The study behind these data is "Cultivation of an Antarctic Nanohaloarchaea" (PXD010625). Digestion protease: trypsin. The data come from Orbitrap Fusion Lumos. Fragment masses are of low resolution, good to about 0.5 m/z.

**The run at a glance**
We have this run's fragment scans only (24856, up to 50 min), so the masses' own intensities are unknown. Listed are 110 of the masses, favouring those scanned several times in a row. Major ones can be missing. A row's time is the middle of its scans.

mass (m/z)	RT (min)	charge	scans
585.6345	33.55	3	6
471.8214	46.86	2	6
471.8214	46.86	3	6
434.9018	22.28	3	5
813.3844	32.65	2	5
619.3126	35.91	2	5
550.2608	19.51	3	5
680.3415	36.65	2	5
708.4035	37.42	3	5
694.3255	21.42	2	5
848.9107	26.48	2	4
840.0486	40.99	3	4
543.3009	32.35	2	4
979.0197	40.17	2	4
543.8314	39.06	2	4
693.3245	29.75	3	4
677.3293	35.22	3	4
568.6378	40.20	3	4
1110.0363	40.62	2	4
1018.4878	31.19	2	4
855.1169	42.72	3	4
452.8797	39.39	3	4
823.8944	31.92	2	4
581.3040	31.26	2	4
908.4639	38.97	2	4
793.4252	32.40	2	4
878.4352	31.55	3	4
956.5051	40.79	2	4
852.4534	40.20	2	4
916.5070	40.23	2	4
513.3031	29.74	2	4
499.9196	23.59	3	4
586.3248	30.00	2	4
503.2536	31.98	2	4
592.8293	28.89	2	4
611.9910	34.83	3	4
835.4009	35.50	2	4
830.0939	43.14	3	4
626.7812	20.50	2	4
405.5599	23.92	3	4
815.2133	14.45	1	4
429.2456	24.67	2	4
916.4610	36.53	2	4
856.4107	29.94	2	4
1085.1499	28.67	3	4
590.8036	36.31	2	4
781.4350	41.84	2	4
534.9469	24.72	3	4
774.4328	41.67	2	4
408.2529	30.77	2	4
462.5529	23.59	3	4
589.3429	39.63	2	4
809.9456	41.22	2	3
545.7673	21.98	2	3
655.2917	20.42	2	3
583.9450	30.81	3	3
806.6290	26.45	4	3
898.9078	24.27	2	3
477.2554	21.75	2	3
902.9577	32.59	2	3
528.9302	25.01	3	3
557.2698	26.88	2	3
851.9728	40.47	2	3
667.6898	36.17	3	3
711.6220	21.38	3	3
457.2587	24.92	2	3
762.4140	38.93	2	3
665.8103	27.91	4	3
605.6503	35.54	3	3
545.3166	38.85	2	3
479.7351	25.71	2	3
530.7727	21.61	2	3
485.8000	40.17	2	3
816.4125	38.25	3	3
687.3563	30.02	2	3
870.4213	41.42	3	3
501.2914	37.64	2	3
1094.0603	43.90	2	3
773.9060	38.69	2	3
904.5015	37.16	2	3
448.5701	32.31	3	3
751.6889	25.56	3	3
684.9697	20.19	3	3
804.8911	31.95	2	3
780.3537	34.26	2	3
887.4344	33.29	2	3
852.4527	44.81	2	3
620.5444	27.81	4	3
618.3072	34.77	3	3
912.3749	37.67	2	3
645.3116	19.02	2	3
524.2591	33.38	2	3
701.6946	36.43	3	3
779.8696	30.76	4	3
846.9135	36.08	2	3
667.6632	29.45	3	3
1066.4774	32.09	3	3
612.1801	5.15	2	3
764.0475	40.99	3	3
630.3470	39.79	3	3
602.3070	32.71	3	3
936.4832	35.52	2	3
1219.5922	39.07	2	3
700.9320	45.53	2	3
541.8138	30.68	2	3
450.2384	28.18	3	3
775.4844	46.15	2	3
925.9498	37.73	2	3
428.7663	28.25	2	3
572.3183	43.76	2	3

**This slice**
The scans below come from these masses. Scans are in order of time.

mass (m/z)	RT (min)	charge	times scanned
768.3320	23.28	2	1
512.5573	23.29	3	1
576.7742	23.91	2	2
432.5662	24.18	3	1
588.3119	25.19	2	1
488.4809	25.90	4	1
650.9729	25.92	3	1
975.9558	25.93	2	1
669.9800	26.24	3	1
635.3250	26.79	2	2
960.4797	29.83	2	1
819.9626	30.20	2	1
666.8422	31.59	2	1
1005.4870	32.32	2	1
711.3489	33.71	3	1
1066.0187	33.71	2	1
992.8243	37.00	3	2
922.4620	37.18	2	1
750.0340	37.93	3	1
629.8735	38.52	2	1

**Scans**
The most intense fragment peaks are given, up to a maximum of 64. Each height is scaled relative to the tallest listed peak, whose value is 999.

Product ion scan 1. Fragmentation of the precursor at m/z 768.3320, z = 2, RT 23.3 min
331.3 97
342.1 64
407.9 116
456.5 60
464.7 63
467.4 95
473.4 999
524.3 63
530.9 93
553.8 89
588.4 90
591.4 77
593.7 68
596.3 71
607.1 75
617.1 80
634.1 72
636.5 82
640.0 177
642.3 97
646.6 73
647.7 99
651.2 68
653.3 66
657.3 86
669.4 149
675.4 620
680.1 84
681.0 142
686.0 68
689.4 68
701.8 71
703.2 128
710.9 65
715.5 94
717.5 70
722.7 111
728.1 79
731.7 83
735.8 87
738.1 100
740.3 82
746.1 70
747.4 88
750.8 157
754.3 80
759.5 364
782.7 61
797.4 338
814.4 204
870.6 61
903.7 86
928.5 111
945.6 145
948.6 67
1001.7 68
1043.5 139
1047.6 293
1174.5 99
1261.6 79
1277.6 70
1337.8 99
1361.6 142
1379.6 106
First choice: GEASMDMPEQERR (high, 99%)
Ion assignments: [(331.3, "y2"), (588.4, "y4"), (717.5, "y5"), (814.4, "y6"), (407.9, "y6^2+"), (945.6, "y7"), (473.4, "y7^2+"), (530.9, "y8^2+"), (596.3, "y9^2+"), (640.0, "y10^2+"), (675.4, "y11^2+"), (591.4, "b6"), (1361.6, "b12"), (797.4, "y6-17"), (928.5, "y7-17"), (1043.5, "y8-17"), (1174.5, "y9-17"), (1261.6, "y10-17"), (759.5, "precursor-18^2+")]

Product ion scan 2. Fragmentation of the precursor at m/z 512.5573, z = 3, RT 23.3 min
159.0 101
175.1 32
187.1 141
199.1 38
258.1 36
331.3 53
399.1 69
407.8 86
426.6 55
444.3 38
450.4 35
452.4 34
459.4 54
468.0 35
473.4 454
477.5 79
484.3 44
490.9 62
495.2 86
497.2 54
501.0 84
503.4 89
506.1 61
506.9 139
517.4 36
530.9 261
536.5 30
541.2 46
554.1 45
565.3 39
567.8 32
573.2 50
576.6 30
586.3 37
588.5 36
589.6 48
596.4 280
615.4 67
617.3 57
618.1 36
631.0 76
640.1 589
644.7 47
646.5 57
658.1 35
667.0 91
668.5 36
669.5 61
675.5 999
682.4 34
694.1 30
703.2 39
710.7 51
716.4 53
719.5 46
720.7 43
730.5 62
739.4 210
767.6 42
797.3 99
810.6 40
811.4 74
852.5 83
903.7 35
Same neutral mass as scan 1, in a different charge state and at about the same time. The peaks in common include scan 1's y2, y6^2+, y7^2+, y8^2+, y9^2+, y10^2+ and y11^2+.
First choice: GEASMDMPEQERR (high, 99%)
Ion assignments: [(175.1, "y1"), (331.3, "y2"), (407.8, "y6^2+"), (473.4, "y7^2+"), (530.9, "y8^2+"), (596.4, "y9^2+"), (640.1, "y10^2+"), (675.5, "y11^2+"), (187.1, "b2"), (258.1, "b3"), (797.3, "y6-17"), (159.0, "a2"), (506.9, "precursor-18^3+")]

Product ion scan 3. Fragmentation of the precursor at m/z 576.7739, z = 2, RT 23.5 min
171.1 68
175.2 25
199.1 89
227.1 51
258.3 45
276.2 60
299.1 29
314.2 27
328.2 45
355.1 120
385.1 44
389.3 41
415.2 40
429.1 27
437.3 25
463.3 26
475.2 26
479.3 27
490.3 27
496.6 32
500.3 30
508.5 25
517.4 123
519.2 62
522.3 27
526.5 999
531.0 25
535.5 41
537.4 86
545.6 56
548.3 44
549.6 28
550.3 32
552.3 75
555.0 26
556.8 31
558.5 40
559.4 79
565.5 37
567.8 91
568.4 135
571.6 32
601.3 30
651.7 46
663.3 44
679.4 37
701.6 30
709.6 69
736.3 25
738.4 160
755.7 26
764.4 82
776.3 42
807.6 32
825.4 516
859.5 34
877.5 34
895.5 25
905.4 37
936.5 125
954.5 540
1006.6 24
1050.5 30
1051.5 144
First choice: TPESGEYIEK (medium, 80%); else TPESGEYLEK (very low, 20%)
The I/L forms fit the peaks equally well.
Ion assignments for the first candidate: [(276.2, "y2"), (389.3, "y3"), (552.3, "y4"), (738.4, "y6"), (825.4, "y7"), (954.5, "y8"), (1051.5, "y9"), (526.5, "y9^2+"), (199.1, "b2"), (328.2, "b3"), (415.2, "b4"), (601.3, "b6"), (764.4, "b7"), (877.5, "b8"), (1006.6, "b9"), (258.3, "y2-18"), (936.5, "y8-18"), (517.4, "y9-18^2+"), (171.1, "a2"), (736.3, "a7"), (567.8, "precursor-18^2+")]

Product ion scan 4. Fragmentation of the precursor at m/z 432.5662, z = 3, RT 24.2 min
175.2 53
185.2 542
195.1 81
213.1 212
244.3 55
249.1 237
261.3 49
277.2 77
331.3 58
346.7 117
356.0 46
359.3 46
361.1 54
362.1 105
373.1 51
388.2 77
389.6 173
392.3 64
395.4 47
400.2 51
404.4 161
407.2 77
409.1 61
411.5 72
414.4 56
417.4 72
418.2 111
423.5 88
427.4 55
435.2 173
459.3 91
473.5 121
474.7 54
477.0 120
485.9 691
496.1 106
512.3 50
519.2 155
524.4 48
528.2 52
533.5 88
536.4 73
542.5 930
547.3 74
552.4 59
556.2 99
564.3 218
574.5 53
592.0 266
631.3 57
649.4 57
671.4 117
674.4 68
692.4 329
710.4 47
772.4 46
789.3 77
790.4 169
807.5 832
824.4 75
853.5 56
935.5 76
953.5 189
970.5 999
First choice: LVIYDKESSNK (high, 99%)
Ion assignments: [(261.3, "y2"), (435.2, "y4"), (564.3, "y5"), (692.4, "y6"), (346.7, "y6^2+"), (807.5, "y7"), (404.4, "y7^2+"), (970.5, "y8"), (485.9, "y8^2+"), (542.5, "y9^2+"), (362.1, "y9^3+"), (592.0, "y10^2+"), (213.1, "b2"), (418.2, "y4-17"), (674.4, "y6-18"), (790.4, "y7-17"), (953.5, "y8-17"), (477.0, "y8-18^2+"), (533.5, "y9-18^2+"), (195.1, "b2-18"), (185.2, "a2")]

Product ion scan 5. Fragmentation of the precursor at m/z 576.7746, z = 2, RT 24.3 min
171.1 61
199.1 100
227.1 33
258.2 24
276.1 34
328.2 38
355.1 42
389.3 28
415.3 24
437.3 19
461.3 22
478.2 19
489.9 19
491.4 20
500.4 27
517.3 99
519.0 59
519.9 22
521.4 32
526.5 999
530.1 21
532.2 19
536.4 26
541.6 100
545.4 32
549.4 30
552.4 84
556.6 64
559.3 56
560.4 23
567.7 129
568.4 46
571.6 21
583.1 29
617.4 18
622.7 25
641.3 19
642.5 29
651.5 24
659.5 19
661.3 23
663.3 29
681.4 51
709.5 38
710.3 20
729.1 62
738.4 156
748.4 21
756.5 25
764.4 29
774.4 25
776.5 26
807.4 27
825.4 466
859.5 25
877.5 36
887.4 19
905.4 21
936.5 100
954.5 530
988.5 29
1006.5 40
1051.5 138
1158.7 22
First choice: TPESGEYIEK (medium, 80%); else TPESGEYLEK (very low, 20%)
The I/L forms fit the peaks equally well.
Ion assignments for the first candidate: [(276.1, "y2"), (389.3, "y3"), (552.4, "y4"), (681.4, "y5"), (738.4, "y6"), (825.4, "y7"), (954.5, "y8"), (1051.5, "y9"), (526.5, "y9^2+"), (199.1, "b2"), (328.2, "b3"), (415.3, "b4"), (764.4, "b7"), (877.5, "b8"), (1006.5, "b9"), (258.2, "y2-18"), (807.4, "y7-18"), (936.5, "y8-18"), (517.3, "y9-18^2+"), (859.5, "b8-18"), (988.5, "b9-18"), (171.1, "a2"), (567.7, "precursor-18^2+")]

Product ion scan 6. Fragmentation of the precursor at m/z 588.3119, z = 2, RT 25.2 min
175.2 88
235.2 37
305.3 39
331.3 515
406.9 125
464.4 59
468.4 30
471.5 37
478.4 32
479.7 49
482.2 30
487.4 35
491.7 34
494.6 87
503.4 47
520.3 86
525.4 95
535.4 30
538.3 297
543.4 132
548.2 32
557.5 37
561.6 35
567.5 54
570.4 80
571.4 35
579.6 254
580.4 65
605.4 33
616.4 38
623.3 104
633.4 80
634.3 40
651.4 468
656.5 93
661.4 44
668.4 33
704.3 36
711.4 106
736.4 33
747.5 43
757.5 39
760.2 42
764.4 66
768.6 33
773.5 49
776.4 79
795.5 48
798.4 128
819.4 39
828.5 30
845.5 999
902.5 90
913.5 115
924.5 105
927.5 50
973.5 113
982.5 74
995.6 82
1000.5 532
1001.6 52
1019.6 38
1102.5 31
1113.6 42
First choice: YAERLPDGVR (fairly high, 95%)
Ion assignments: [(175.2, "y1"), (331.3, "y3"), (543.4, "y5"), (656.5, "y6"), (406.9, "y7^2+"), (471.5, "y8^2+"), (235.2, "b2"), (520.3, "b4"), (633.4, "b5"), (845.5, "b7"), (902.5, "b8"), (1001.6, "b9"), (525.4, "y5-18"), (795.5, "y7-17"), (924.5, "y8-17"), (995.6, "y9-17"), (503.4, "b4-17"), (616.4, "b5-17"), (828.5, "b7-17"), (605.4, "a5"), (973.5, "a9"), (579.6, "precursor-18^2+"), (634.3, "b5 isotope")]

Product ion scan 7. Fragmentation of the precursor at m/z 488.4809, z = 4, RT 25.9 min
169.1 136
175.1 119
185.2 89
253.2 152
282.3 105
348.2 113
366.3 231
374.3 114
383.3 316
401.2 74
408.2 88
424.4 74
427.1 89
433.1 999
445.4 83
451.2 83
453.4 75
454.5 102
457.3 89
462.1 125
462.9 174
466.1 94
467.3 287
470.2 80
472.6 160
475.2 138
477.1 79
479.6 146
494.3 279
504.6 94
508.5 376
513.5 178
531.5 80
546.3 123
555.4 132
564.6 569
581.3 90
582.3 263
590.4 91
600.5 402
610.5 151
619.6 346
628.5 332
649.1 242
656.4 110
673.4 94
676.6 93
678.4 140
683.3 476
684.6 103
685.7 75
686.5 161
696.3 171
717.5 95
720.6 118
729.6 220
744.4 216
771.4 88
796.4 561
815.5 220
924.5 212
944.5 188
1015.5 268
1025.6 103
First choice: HDLQSDETTKLTDYER (high, 99%)
Ion assignments: [(175.1, "y1"), (467.3, "y3"), (582.3, "y4"), (683.3, "y5"), (796.4, "y6"), (924.5, "y7"), (462.9, "y7^2+"), (1025.6, "y8"), (513.5, "y8^2+"), (628.5, "y10^2+"), (729.6, "y12^2+"), (253.2, "b2"), (366.3, "b3"), (494.3, "b4"), (581.3, "b5"), (696.3, "b6"), (619.6, "y10-18^2+"), (348.2, "b3-18"), (678.4, "b6-18"), (815.5, "b14-18^2+")]

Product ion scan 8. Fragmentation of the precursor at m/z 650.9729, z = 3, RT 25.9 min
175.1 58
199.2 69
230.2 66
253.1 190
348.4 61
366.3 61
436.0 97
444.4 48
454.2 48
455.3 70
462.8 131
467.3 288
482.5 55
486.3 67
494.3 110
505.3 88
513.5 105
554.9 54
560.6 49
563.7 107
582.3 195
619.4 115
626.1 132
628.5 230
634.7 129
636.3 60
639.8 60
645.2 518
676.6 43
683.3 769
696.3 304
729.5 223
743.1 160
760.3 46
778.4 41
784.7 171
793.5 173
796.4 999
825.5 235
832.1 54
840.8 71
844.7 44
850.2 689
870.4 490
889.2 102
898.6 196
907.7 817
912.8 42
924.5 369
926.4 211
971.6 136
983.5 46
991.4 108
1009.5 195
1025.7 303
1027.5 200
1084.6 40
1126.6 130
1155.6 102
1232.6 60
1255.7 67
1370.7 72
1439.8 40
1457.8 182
Same neutral mass as scan 7, at another charge and at about the same time. The peaks in common include that scan's y5, y6, y7, y7^2+, y8, y8^2+, y10^2+ and y12^2+.
First choice: HDLQSDETTKLTDYER (high, 99%)
Ion assignments: [(175.1, "y1"), (467.3, "y3"), (582.3, "y4"), (683.3, "y5"), (796.4, "y6"), (924.5, "y7"), (462.8, "y7^2+"), (1025.7, "y8"), (513.5, "y8^2+"), (1126.6, "y9"), (563.7, "y9^2+"), (1255.7, "y10"), (628.5, "y10^2+"), (1370.7, "y11"), (1457.8, "y12"), (729.5, "y12^2+"), (793.5, "y13^2+"), (850.2, "y14^2+"), (907.7, "y15^2+"), (253.1, "b2"), (366.3, "b3"), (494.3, "b4"), (696.3, "b6"), (825.5, "b7"), (926.4, "b8"), (1027.5, "b9"), (1155.6, "b10"), (634.7, "b11^2+"), (743.1, "b13^2+"), (889.2, "b15^2+"), (778.4, "y6-18"), (554.9, "y9-18^2+"), (619.4, "y10-18^2+"), (784.7, "y13-18^2+"), (898.6, "y15-18^2+"), (1009.5, "b9-18"), (626.1, "b11-18^2+"), (645.2, "precursor-18^3+")]

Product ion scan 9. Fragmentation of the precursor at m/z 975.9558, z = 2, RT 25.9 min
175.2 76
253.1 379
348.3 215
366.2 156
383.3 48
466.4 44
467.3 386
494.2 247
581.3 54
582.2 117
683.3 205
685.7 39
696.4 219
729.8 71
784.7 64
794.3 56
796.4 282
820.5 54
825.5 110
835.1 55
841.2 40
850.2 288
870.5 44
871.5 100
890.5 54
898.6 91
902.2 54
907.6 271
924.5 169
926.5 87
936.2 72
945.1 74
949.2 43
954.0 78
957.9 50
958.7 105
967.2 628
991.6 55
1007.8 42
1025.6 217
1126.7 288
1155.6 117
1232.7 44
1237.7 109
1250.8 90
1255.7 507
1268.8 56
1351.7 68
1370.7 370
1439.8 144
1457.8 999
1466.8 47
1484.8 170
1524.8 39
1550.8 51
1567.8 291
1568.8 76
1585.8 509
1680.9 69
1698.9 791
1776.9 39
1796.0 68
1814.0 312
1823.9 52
Same neutral mass as scan 8, at another charge and at about the same time. Recurring here: that scan's y7, y8, y9, y10, y11, y12, y14^2+ and y15^2+.
First choice: HDLQSDETTKLTDYER (high, 99%)
Ion assignments: [(175.2, "y1"), (467.3, "y3"), (582.2, "y4"), (683.3, "y5"), (796.4, "y6"), (924.5, "y7"), (1025.6, "y8"), (1126.7, "y9"), (1255.7, "y10"), (1370.7, "y11"), (1457.8, "y12"), (1585.8, "y13"), (1698.9, "y14"), (850.2, "y14^2+"), (1814.0, "y15"), (907.6, "y15^2+"), (253.1, "b2"), (366.2, "b3"), (494.2, "b4"), (581.3, "b5"), (696.4, "b6"), (825.5, "b7"), (926.5, "b8"), (1155.6, "b10"), (1268.8, "b11"), (1484.8, "b13"), (1776.9, "b15"), (1237.7, "y10-18"), (1439.8, "y12-18"), (1567.8, "y13-18"), (1680.9, "y14-18"), (1796.0, "y15-18"), (898.6, "y15-18^2+"), (348.3, "b3-18"), (1250.8, "b11-18"), (1351.7, "b12-18"), (1466.8, "b13-18"), (466.4, "a4"), (967.2, "precursor-18^2+")]

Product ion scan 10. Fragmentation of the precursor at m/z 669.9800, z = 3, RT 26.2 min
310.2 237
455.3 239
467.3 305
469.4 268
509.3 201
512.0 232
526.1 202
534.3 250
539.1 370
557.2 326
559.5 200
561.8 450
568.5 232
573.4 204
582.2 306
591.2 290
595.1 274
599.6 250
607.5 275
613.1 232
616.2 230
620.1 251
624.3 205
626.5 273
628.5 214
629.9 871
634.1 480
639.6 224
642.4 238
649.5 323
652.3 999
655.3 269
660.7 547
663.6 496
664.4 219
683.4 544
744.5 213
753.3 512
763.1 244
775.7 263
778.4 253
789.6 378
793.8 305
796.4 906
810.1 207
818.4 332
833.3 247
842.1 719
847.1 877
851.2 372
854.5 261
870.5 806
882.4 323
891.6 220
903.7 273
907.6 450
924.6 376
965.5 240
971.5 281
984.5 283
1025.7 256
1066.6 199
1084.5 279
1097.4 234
Compared with scan 9, the neutral mass is about 57.02 Da heavier. Recurring here: scan 9's y3, y4, y5, y6, y7, y8 and y15^2+. Shifted by that mass: scan 9's b2 to 310.2, b6 to 753.3, b7 to 882.4.
First choice: H[Carbamidomethyl]DLQSDETTKLTDYER (low, 50%); else [Carbamidomethyl]-HDLQSDETTKLTDYER (very low, 15%); else HD[Carbamidomethyl]LQSDETTKLTDYER (very low, 5%); else something else (very low, 30%)
The doubt is over which residue is modified.
Ion assignments for the first candidate: [(467.3, "y3"), (582.2, "y4"), (683.4, "y5"), (796.4, "y6"), (924.6, "y7"), (1025.7, "y8"), (628.5, "y10^2+"), (793.8, "y13^2+"), (907.6, "y15^2+"), (310.2, "b2"), (753.3, "b6"), (882.4, "b7"), (1084.5, "b9"), (663.6, "b11^2+"), (778.4, "y6-18")]

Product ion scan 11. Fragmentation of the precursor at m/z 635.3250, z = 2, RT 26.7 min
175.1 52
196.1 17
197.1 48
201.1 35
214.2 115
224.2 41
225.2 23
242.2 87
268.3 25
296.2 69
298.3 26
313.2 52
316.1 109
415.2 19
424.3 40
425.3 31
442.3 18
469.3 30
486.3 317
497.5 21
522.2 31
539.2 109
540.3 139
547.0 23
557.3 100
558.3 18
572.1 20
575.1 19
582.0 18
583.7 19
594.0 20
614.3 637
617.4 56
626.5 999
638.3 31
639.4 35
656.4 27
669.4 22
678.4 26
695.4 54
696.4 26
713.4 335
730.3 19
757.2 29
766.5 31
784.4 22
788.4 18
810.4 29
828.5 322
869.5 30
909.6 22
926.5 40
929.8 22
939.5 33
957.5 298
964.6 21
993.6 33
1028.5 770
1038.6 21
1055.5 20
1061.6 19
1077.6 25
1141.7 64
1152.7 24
First choice: QLAEDVGAPVDR (high, 99%)
Ion assignments: [(175.1, "y1"), (486.3, "y4"), (614.3, "y6"), (713.4, "y7"), (828.5, "y8"), (957.5, "y9"), (1028.5, "y10"), (1141.7, "y11"), (242.2, "b2"), (313.2, "b3"), (442.3, "b4"), (656.4, "b6"), (784.4, "b8"), (469.3, "y4-17"), (810.4, "y8-18"), (939.5, "y9-18"), (224.2, "b2-18"), (296.2, "b3-17"), (424.3, "b4-18"), (539.2, "b5-18"), (638.3, "b6-18"), (639.4, "b6-17"), (766.5, "b8-18"), (1077.6, "b11-18"), (214.2, "a2"), (540.3, "y5-17 or b5-17"), (557.3, "b5 or y5"), (626.5, "precursor-18^2+")]

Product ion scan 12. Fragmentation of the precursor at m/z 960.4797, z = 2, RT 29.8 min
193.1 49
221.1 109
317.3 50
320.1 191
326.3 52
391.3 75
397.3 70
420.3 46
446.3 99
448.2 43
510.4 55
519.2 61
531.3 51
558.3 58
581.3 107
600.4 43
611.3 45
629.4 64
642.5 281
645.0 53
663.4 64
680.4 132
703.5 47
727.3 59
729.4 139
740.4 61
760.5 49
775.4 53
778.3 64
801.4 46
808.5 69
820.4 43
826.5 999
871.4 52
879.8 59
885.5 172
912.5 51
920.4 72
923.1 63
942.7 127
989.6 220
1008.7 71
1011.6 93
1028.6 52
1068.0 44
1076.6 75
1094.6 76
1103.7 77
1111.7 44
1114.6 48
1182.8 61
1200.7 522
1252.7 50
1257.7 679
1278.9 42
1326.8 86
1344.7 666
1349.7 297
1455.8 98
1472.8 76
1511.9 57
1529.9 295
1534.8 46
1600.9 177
First choice: GYVAGQSGPNYPSPVEAVK (high, 99%)
Ion assignments: [(317.3, "y3"), (446.3, "y4"), (642.5, "y6"), (729.4, "y7"), (826.5, "y8"), (989.6, "y9"), (1103.7, "y10"), (1200.7, "y11"), (1257.7, "y12"), (629.4, "y12^2+"), (1344.7, "y13"), (1472.8, "y14"), (1529.9, "y15"), (1600.9, "y16"), (221.1, "b2"), (320.1, "b3"), (391.3, "b4"), (448.2, "b5"), (663.4, "b7"), (1094.6, "b11"), (808.5, "y8-18"), (1182.8, "y11-18"), (1326.8, "y13-18"), (1455.8, "y14-17"), (1511.9, "y15-18"), (558.3, "b6-18"), (703.5, "b8-17"), (1076.6, "b11-18"), (193.1, "a2"), (420.3, "a5")]

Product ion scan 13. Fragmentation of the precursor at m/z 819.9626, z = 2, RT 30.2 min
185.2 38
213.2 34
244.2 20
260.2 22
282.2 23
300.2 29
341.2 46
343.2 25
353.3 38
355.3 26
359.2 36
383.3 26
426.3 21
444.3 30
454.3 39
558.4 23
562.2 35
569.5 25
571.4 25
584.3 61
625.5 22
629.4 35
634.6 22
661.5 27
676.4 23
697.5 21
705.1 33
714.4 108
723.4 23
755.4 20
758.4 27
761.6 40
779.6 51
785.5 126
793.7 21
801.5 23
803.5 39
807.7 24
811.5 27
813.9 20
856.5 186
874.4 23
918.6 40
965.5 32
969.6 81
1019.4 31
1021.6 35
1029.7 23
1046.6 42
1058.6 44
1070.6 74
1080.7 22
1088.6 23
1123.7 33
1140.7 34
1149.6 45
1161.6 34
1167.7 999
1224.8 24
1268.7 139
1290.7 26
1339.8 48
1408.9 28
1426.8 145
First choice: VISATPTLAAGVNTPAR (high, 99%)
Ion assignments: [(444.3, "y4"), (558.4, "y5"), (714.4, "y7"), (785.5, "y8"), (856.5, "y9"), (969.6, "y10"), (1070.6, "y11"), (1167.7, "y12"), (1268.7, "y13"), (1339.8, "y14"), (1426.8, "y15"), (213.2, "b2"), (300.2, "b3"), (426.3, "y4-18"), (697.5, "y7-17"), (1149.6, "y12-18"), (1408.9, "y15-18"), (282.2, "b3-18"), (353.3, "b4-18"), (454.3, "b5-18"), (185.2, "a2")]

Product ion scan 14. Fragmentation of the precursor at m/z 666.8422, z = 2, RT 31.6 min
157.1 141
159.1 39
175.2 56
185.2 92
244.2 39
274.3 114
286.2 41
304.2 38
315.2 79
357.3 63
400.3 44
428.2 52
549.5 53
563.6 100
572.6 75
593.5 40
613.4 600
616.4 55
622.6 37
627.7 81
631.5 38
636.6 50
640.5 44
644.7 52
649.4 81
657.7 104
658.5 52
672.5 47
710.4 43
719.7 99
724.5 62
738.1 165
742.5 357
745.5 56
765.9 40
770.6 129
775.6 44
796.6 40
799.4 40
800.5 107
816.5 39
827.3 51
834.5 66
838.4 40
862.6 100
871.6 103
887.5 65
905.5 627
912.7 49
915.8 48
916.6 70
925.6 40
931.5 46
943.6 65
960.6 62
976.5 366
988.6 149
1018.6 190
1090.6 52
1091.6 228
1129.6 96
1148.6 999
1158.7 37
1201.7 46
First choice: ALGDAYEPLVER (high, 99%)
Ion assignments: [(175.2, "y1"), (304.2, "y2"), (613.4, "y5"), (742.5, "y6"), (905.5, "y7"), (976.5, "y8"), (1091.6, "y9"), (1148.6, "y10"), (631.5, "y11^2+"), (185.2, "b2"), (357.3, "b4"), (428.2, "b5"), (1158.7, "b11"), (286.2, "y2-18"), (724.5, "y6-18"), (887.5, "y7-18"), (799.4, "b8-18"), (400.3, "a5"), (157.1, "a2 or y1-18"), (657.7, "precursor-18^2+")]

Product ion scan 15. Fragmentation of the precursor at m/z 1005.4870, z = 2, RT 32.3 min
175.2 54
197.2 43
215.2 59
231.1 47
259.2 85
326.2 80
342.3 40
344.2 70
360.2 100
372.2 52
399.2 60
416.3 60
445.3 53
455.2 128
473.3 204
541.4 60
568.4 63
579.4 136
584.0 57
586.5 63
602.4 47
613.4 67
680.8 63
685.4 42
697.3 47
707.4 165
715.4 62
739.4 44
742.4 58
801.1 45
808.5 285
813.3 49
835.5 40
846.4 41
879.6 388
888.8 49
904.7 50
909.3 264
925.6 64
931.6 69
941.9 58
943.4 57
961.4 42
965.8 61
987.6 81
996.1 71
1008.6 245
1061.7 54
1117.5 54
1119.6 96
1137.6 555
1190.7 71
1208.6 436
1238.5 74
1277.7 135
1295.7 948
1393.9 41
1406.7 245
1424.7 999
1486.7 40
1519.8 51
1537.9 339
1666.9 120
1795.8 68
First choice: WTASTKQTGLGDFGSGGPSR (low, 40%); else ETLKSSVTPSPYEETGER (very low, 10%); else something else (low, 50%)
Another sequence also explains some of the peaks.
Ion assignments for the first candidate: [(175.2, "y1"), (416.3, "y4"), (473.3, "y5"), (879.6, "y9"), (904.7, "b8"), (961.4, "b9"), (1393.9, "b13"), (1537.9, "b15"), (399.2, "y4-17"), (455.2, "y5-18"), (1190.7, "y13-17"), (943.4, "b9-18"), (1519.8, "b15-18")]

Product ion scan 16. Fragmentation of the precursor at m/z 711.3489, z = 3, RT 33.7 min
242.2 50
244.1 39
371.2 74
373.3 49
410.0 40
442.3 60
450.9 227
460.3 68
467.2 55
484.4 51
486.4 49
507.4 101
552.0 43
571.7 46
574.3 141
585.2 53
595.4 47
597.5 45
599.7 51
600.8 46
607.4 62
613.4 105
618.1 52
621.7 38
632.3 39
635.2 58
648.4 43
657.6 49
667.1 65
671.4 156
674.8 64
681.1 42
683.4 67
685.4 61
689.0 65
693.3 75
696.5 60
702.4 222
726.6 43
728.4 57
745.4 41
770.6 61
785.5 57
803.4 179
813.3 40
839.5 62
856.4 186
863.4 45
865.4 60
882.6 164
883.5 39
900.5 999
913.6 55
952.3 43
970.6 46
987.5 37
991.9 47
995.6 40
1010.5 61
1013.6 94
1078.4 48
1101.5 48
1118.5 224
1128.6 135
First choice: LQELENEFDLPTQNSPTR isolated at M+1 (high, 99%)
Ion assignments: [(373.3, "y3"), (460.3, "y4"), (574.3, "y5"), (702.4, "y6"), (803.4, "y7"), (900.5, "y8"), (450.9, "y8^2+"), (1013.6, "y9"), (507.4, "y9^2+"), (1128.6, "y10"), (242.2, "b2"), (371.2, "b3"), (484.4, "b4"), (613.4, "b5"), (856.4, "b7"), (1118.5, "b9"), (442.3, "y4-18"), (685.4, "y6-17"), (882.6, "y8-18"), (1101.5, "b9-17")]

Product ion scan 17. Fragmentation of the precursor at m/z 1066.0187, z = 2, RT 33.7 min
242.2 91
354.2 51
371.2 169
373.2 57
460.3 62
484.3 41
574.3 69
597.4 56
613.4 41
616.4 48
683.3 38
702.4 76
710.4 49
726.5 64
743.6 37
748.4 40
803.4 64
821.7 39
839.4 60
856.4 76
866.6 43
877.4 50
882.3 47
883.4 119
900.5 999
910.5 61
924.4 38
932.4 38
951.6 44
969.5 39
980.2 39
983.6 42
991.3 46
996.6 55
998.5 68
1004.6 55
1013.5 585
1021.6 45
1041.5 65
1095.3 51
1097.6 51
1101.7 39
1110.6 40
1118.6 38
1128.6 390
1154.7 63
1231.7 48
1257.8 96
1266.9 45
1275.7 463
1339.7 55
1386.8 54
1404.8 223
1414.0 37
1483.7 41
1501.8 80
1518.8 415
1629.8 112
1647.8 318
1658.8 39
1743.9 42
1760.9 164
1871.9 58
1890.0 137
First choice: LQELENEFDLPTQNSPTR (high, 99%)
Ion assignments: [(373.2, "y3"), (460.3, "y4"), (574.3, "y5"), (702.4, "y6"), (803.4, "y7"), (900.5, "y8"), (1013.5, "y9"), (1128.6, "y10"), (1275.7, "y11"), (1404.8, "y12"), (1518.8, "y13"), (1647.8, "y14"), (1760.9, "y15"), (1890.0, "y16"), (242.2, "b2"), (371.2, "b3"), (484.3, "b4"), (613.4, "b5"), (856.4, "b7"), (1118.6, "b9"), (1231.7, "b10"), (883.4, "y8-17"), (996.6, "y9-17"), (1110.6, "y10-18"), (1257.8, "y11-18"), (1386.8, "y12-18"), (1501.8, "y13-17"), (1629.8, "y14-18"), (1743.9, "y15-17"), (1871.9, "y16-18"), (354.2, "b3-17"), (710.4, "b6-17"), (839.4, "b7-17"), (1101.7, "b9-17")]

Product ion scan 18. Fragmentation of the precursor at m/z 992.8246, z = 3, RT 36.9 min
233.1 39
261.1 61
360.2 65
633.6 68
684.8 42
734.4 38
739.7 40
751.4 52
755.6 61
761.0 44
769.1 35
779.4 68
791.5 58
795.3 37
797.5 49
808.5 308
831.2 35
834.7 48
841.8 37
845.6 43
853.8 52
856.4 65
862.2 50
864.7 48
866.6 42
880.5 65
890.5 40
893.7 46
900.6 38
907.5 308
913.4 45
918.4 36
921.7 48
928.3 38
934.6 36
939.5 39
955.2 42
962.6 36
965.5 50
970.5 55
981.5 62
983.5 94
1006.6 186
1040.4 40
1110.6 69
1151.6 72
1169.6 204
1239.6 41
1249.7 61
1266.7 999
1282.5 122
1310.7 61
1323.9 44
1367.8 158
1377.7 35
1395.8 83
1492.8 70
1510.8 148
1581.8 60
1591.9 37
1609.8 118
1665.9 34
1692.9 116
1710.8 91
First choice: EAAEETTNHGELLDVTPYVVGNSVYLR (fairly high, 90%)
Ion assignments: [(751.4, "y6"), (808.5, "y7"), (907.5, "y8"), (1006.6, "y9"), (1266.7, "y11"), (1367.8, "y12"), (1581.8, "y14"), (983.5, "b9"), (1040.4, "b10"), (1282.5, "b12"), (1395.8, "b13"), (1510.8, "b14"), (1609.8, "b15"), (1710.8, "b16"), (965.5, "b9-18"), (1151.6, "b11-18"), (1377.7, "b13-18"), (1492.8, "b14-18"), (1692.9, "b16-18"), (1169.6, "b11 or y10")]

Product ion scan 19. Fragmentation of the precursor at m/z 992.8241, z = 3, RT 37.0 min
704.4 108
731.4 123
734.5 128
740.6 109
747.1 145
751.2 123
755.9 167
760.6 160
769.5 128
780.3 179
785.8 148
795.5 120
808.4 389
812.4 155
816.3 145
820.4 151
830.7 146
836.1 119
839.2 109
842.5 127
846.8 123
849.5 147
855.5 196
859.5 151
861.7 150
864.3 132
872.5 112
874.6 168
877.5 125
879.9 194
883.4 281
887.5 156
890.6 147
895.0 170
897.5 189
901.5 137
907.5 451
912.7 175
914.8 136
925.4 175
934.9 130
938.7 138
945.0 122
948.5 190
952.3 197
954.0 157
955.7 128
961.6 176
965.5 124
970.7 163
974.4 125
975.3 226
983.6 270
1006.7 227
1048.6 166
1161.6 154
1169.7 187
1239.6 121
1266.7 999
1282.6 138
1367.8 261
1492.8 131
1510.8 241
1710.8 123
Same precursor as scan 18 and at about the same time. Recurring here: scan 18's b12, b14, b16, y7, y8, y9, y11 and y12.
First choice: EAAEETTNHGELLDVTPYVVGNSVYLR (fairly high, 90%)
Ion assignments: [(808.4, "y7"), (907.5, "y8"), (1006.7, "y9"), (1169.7, "y10"), (1266.7, "y11"), (1367.8, "y12"), (983.6, "b9"), (1282.6, "b12"), (1510.8, "b14"), (755.9, "b14^2+"), (1710.8, "b16"), (890.6, "y8-17"), (1492.8, "b14-18"), (747.1, "b14-18^2+"), (1161.6, "b22-18^2+"), (704.4, "a7")]

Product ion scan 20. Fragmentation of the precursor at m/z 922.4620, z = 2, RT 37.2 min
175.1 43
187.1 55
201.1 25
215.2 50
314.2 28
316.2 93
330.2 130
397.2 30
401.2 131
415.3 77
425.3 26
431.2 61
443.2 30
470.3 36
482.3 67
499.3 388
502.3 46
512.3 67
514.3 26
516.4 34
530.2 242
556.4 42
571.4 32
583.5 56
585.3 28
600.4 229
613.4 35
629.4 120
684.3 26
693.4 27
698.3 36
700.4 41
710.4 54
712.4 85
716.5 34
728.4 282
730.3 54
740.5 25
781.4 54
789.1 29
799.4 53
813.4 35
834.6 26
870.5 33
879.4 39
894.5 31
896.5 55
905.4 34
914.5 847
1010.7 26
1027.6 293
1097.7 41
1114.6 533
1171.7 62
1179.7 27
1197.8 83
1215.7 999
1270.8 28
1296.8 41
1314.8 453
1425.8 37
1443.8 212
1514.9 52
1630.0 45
First choice: DVDAEVTSLWQTPQVR (high, 99%)
Ion assignments: [(175.1, "y1"), (499.3, "y4"), (600.4, "y5"), (728.4, "y6"), (914.5, "y7"), (1027.6, "y8"), (514.3, "y8^2+"), (1114.6, "y9"), (1215.7, "y10"), (1314.8, "y11"), (1443.8, "y12"), (1514.9, "y13"), (1630.0, "y14"), (215.2, "b2"), (330.2, "b3"), (401.2, "b4"), (530.2, "b5"), (629.4, "b6"), (730.3, "b7"), (482.3, "y4-17"), (710.4, "y6-18"), (896.5, "y7-18"), (1010.7, "y8-17"), (1097.7, "y9-17"), (1197.8, "y10-18"), (1296.8, "y11-18"), (512.3, "b5-18"), (712.4, "b7-18"), (799.4, "b8-18"), (187.1, "a2"), (502.3, "a5")]

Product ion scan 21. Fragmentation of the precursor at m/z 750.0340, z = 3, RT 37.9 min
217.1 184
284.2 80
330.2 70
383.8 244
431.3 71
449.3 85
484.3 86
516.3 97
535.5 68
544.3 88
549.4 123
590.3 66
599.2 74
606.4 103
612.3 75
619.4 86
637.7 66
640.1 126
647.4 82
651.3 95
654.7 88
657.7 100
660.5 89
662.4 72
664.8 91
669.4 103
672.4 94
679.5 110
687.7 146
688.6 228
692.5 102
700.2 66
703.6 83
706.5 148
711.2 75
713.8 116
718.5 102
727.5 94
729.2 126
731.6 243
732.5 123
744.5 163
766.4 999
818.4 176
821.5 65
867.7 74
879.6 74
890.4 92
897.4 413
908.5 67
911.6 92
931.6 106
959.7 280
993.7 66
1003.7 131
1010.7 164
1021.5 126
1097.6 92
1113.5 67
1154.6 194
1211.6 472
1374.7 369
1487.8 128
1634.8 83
First choice: TDLPSVFLYGGSIMPGQHDGR isolated at M+1 (high, 99%)
Ion assignments: [(484.3, "y4"), (612.3, "y5"), (669.4, "y6"), (766.4, "y7"), (383.8, "y7^2+"), (897.4, "y8"), (449.3, "y8^2+"), (1097.6, "y10"), (549.4, "y10^2+"), (1154.6, "y11"), (1211.6, "y12"), (606.4, "y12^2+"), (1374.7, "y13"), (687.7, "y13^2+"), (1487.8, "y14"), (744.5, "y14^2+"), (1634.8, "y15"), (867.7, "y16^2+"), (959.7, "y18^2+"), (640.1, "y18^3+"), (217.1, "b2"), (619.4, "b12^2+"), (651.3, "y6-18"), (879.6, "y8-18"), (818.4, "b16^2+ or y15^2+")]

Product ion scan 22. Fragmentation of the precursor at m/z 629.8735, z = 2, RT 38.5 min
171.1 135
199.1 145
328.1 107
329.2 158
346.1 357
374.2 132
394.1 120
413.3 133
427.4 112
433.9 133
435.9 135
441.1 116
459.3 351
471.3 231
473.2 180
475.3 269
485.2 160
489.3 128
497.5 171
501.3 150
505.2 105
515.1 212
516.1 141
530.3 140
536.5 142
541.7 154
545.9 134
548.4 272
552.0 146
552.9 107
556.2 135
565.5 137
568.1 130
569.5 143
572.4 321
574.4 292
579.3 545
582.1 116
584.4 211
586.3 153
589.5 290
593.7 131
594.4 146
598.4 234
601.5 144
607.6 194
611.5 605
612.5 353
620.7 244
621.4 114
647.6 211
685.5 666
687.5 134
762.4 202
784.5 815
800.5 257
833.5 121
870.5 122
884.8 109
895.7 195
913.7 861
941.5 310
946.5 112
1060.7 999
First choice: TPFEVILLQAK (high, 99%)
Ion assignments: [(459.3, "y4"), (572.4, "y5"), (685.5, "y6"), (784.5, "y7"), (913.7, "y8"), (1060.7, "y9"), (579.3, "y10^2+"), (199.1, "b2"), (475.3, "b4"), (574.4, "b5"), (687.5, "b6"), (800.5, "b7"), (171.1, "a2"), (328.1, "b3-18 or y3-18"), (346.1, "y3 or b3"), (895.7, "b8-18 or y8-18")]

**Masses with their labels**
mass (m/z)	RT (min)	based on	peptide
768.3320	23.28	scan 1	GEASMDMPEQERR
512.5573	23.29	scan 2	GEASMDMPEQERR
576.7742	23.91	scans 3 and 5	TPESGEYIEK (I or L uncertain)
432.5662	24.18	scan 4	LVIYDKESSNK
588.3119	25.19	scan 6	YAERLPDGVR
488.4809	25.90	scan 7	HDLQSDETTKLTDYER
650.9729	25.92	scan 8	HDLQSDETTKLTDYER
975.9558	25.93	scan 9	HDLQSDETTKLTDYER
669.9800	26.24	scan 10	H[Carbamidomethyl]DLQSDETTKLTDYER (uncertain)
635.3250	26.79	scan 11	QLAEDVGAPVDR
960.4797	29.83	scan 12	GYVAGQSGPNYPSPVEAVK
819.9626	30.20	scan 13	VISATPTLAAGVNTPAR
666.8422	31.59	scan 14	ALGDAYEPLVER
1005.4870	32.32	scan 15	WTASTKQTGLGDFGSGGPSR (only a guess)
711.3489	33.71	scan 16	LQELENEFDLPTQNSPTR isolated at M+1
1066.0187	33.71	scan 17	LQELENEFDLPTQNSPTR
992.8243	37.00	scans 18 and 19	EAAEETTNHGELLDVTPYVVGNSVYLR
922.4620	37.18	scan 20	DVDAEVTSLWQTPQVR
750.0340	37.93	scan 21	TDLPSVFLYGGSIMPGQHDGR isolated at M+1
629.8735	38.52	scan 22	TPFEVILLQAK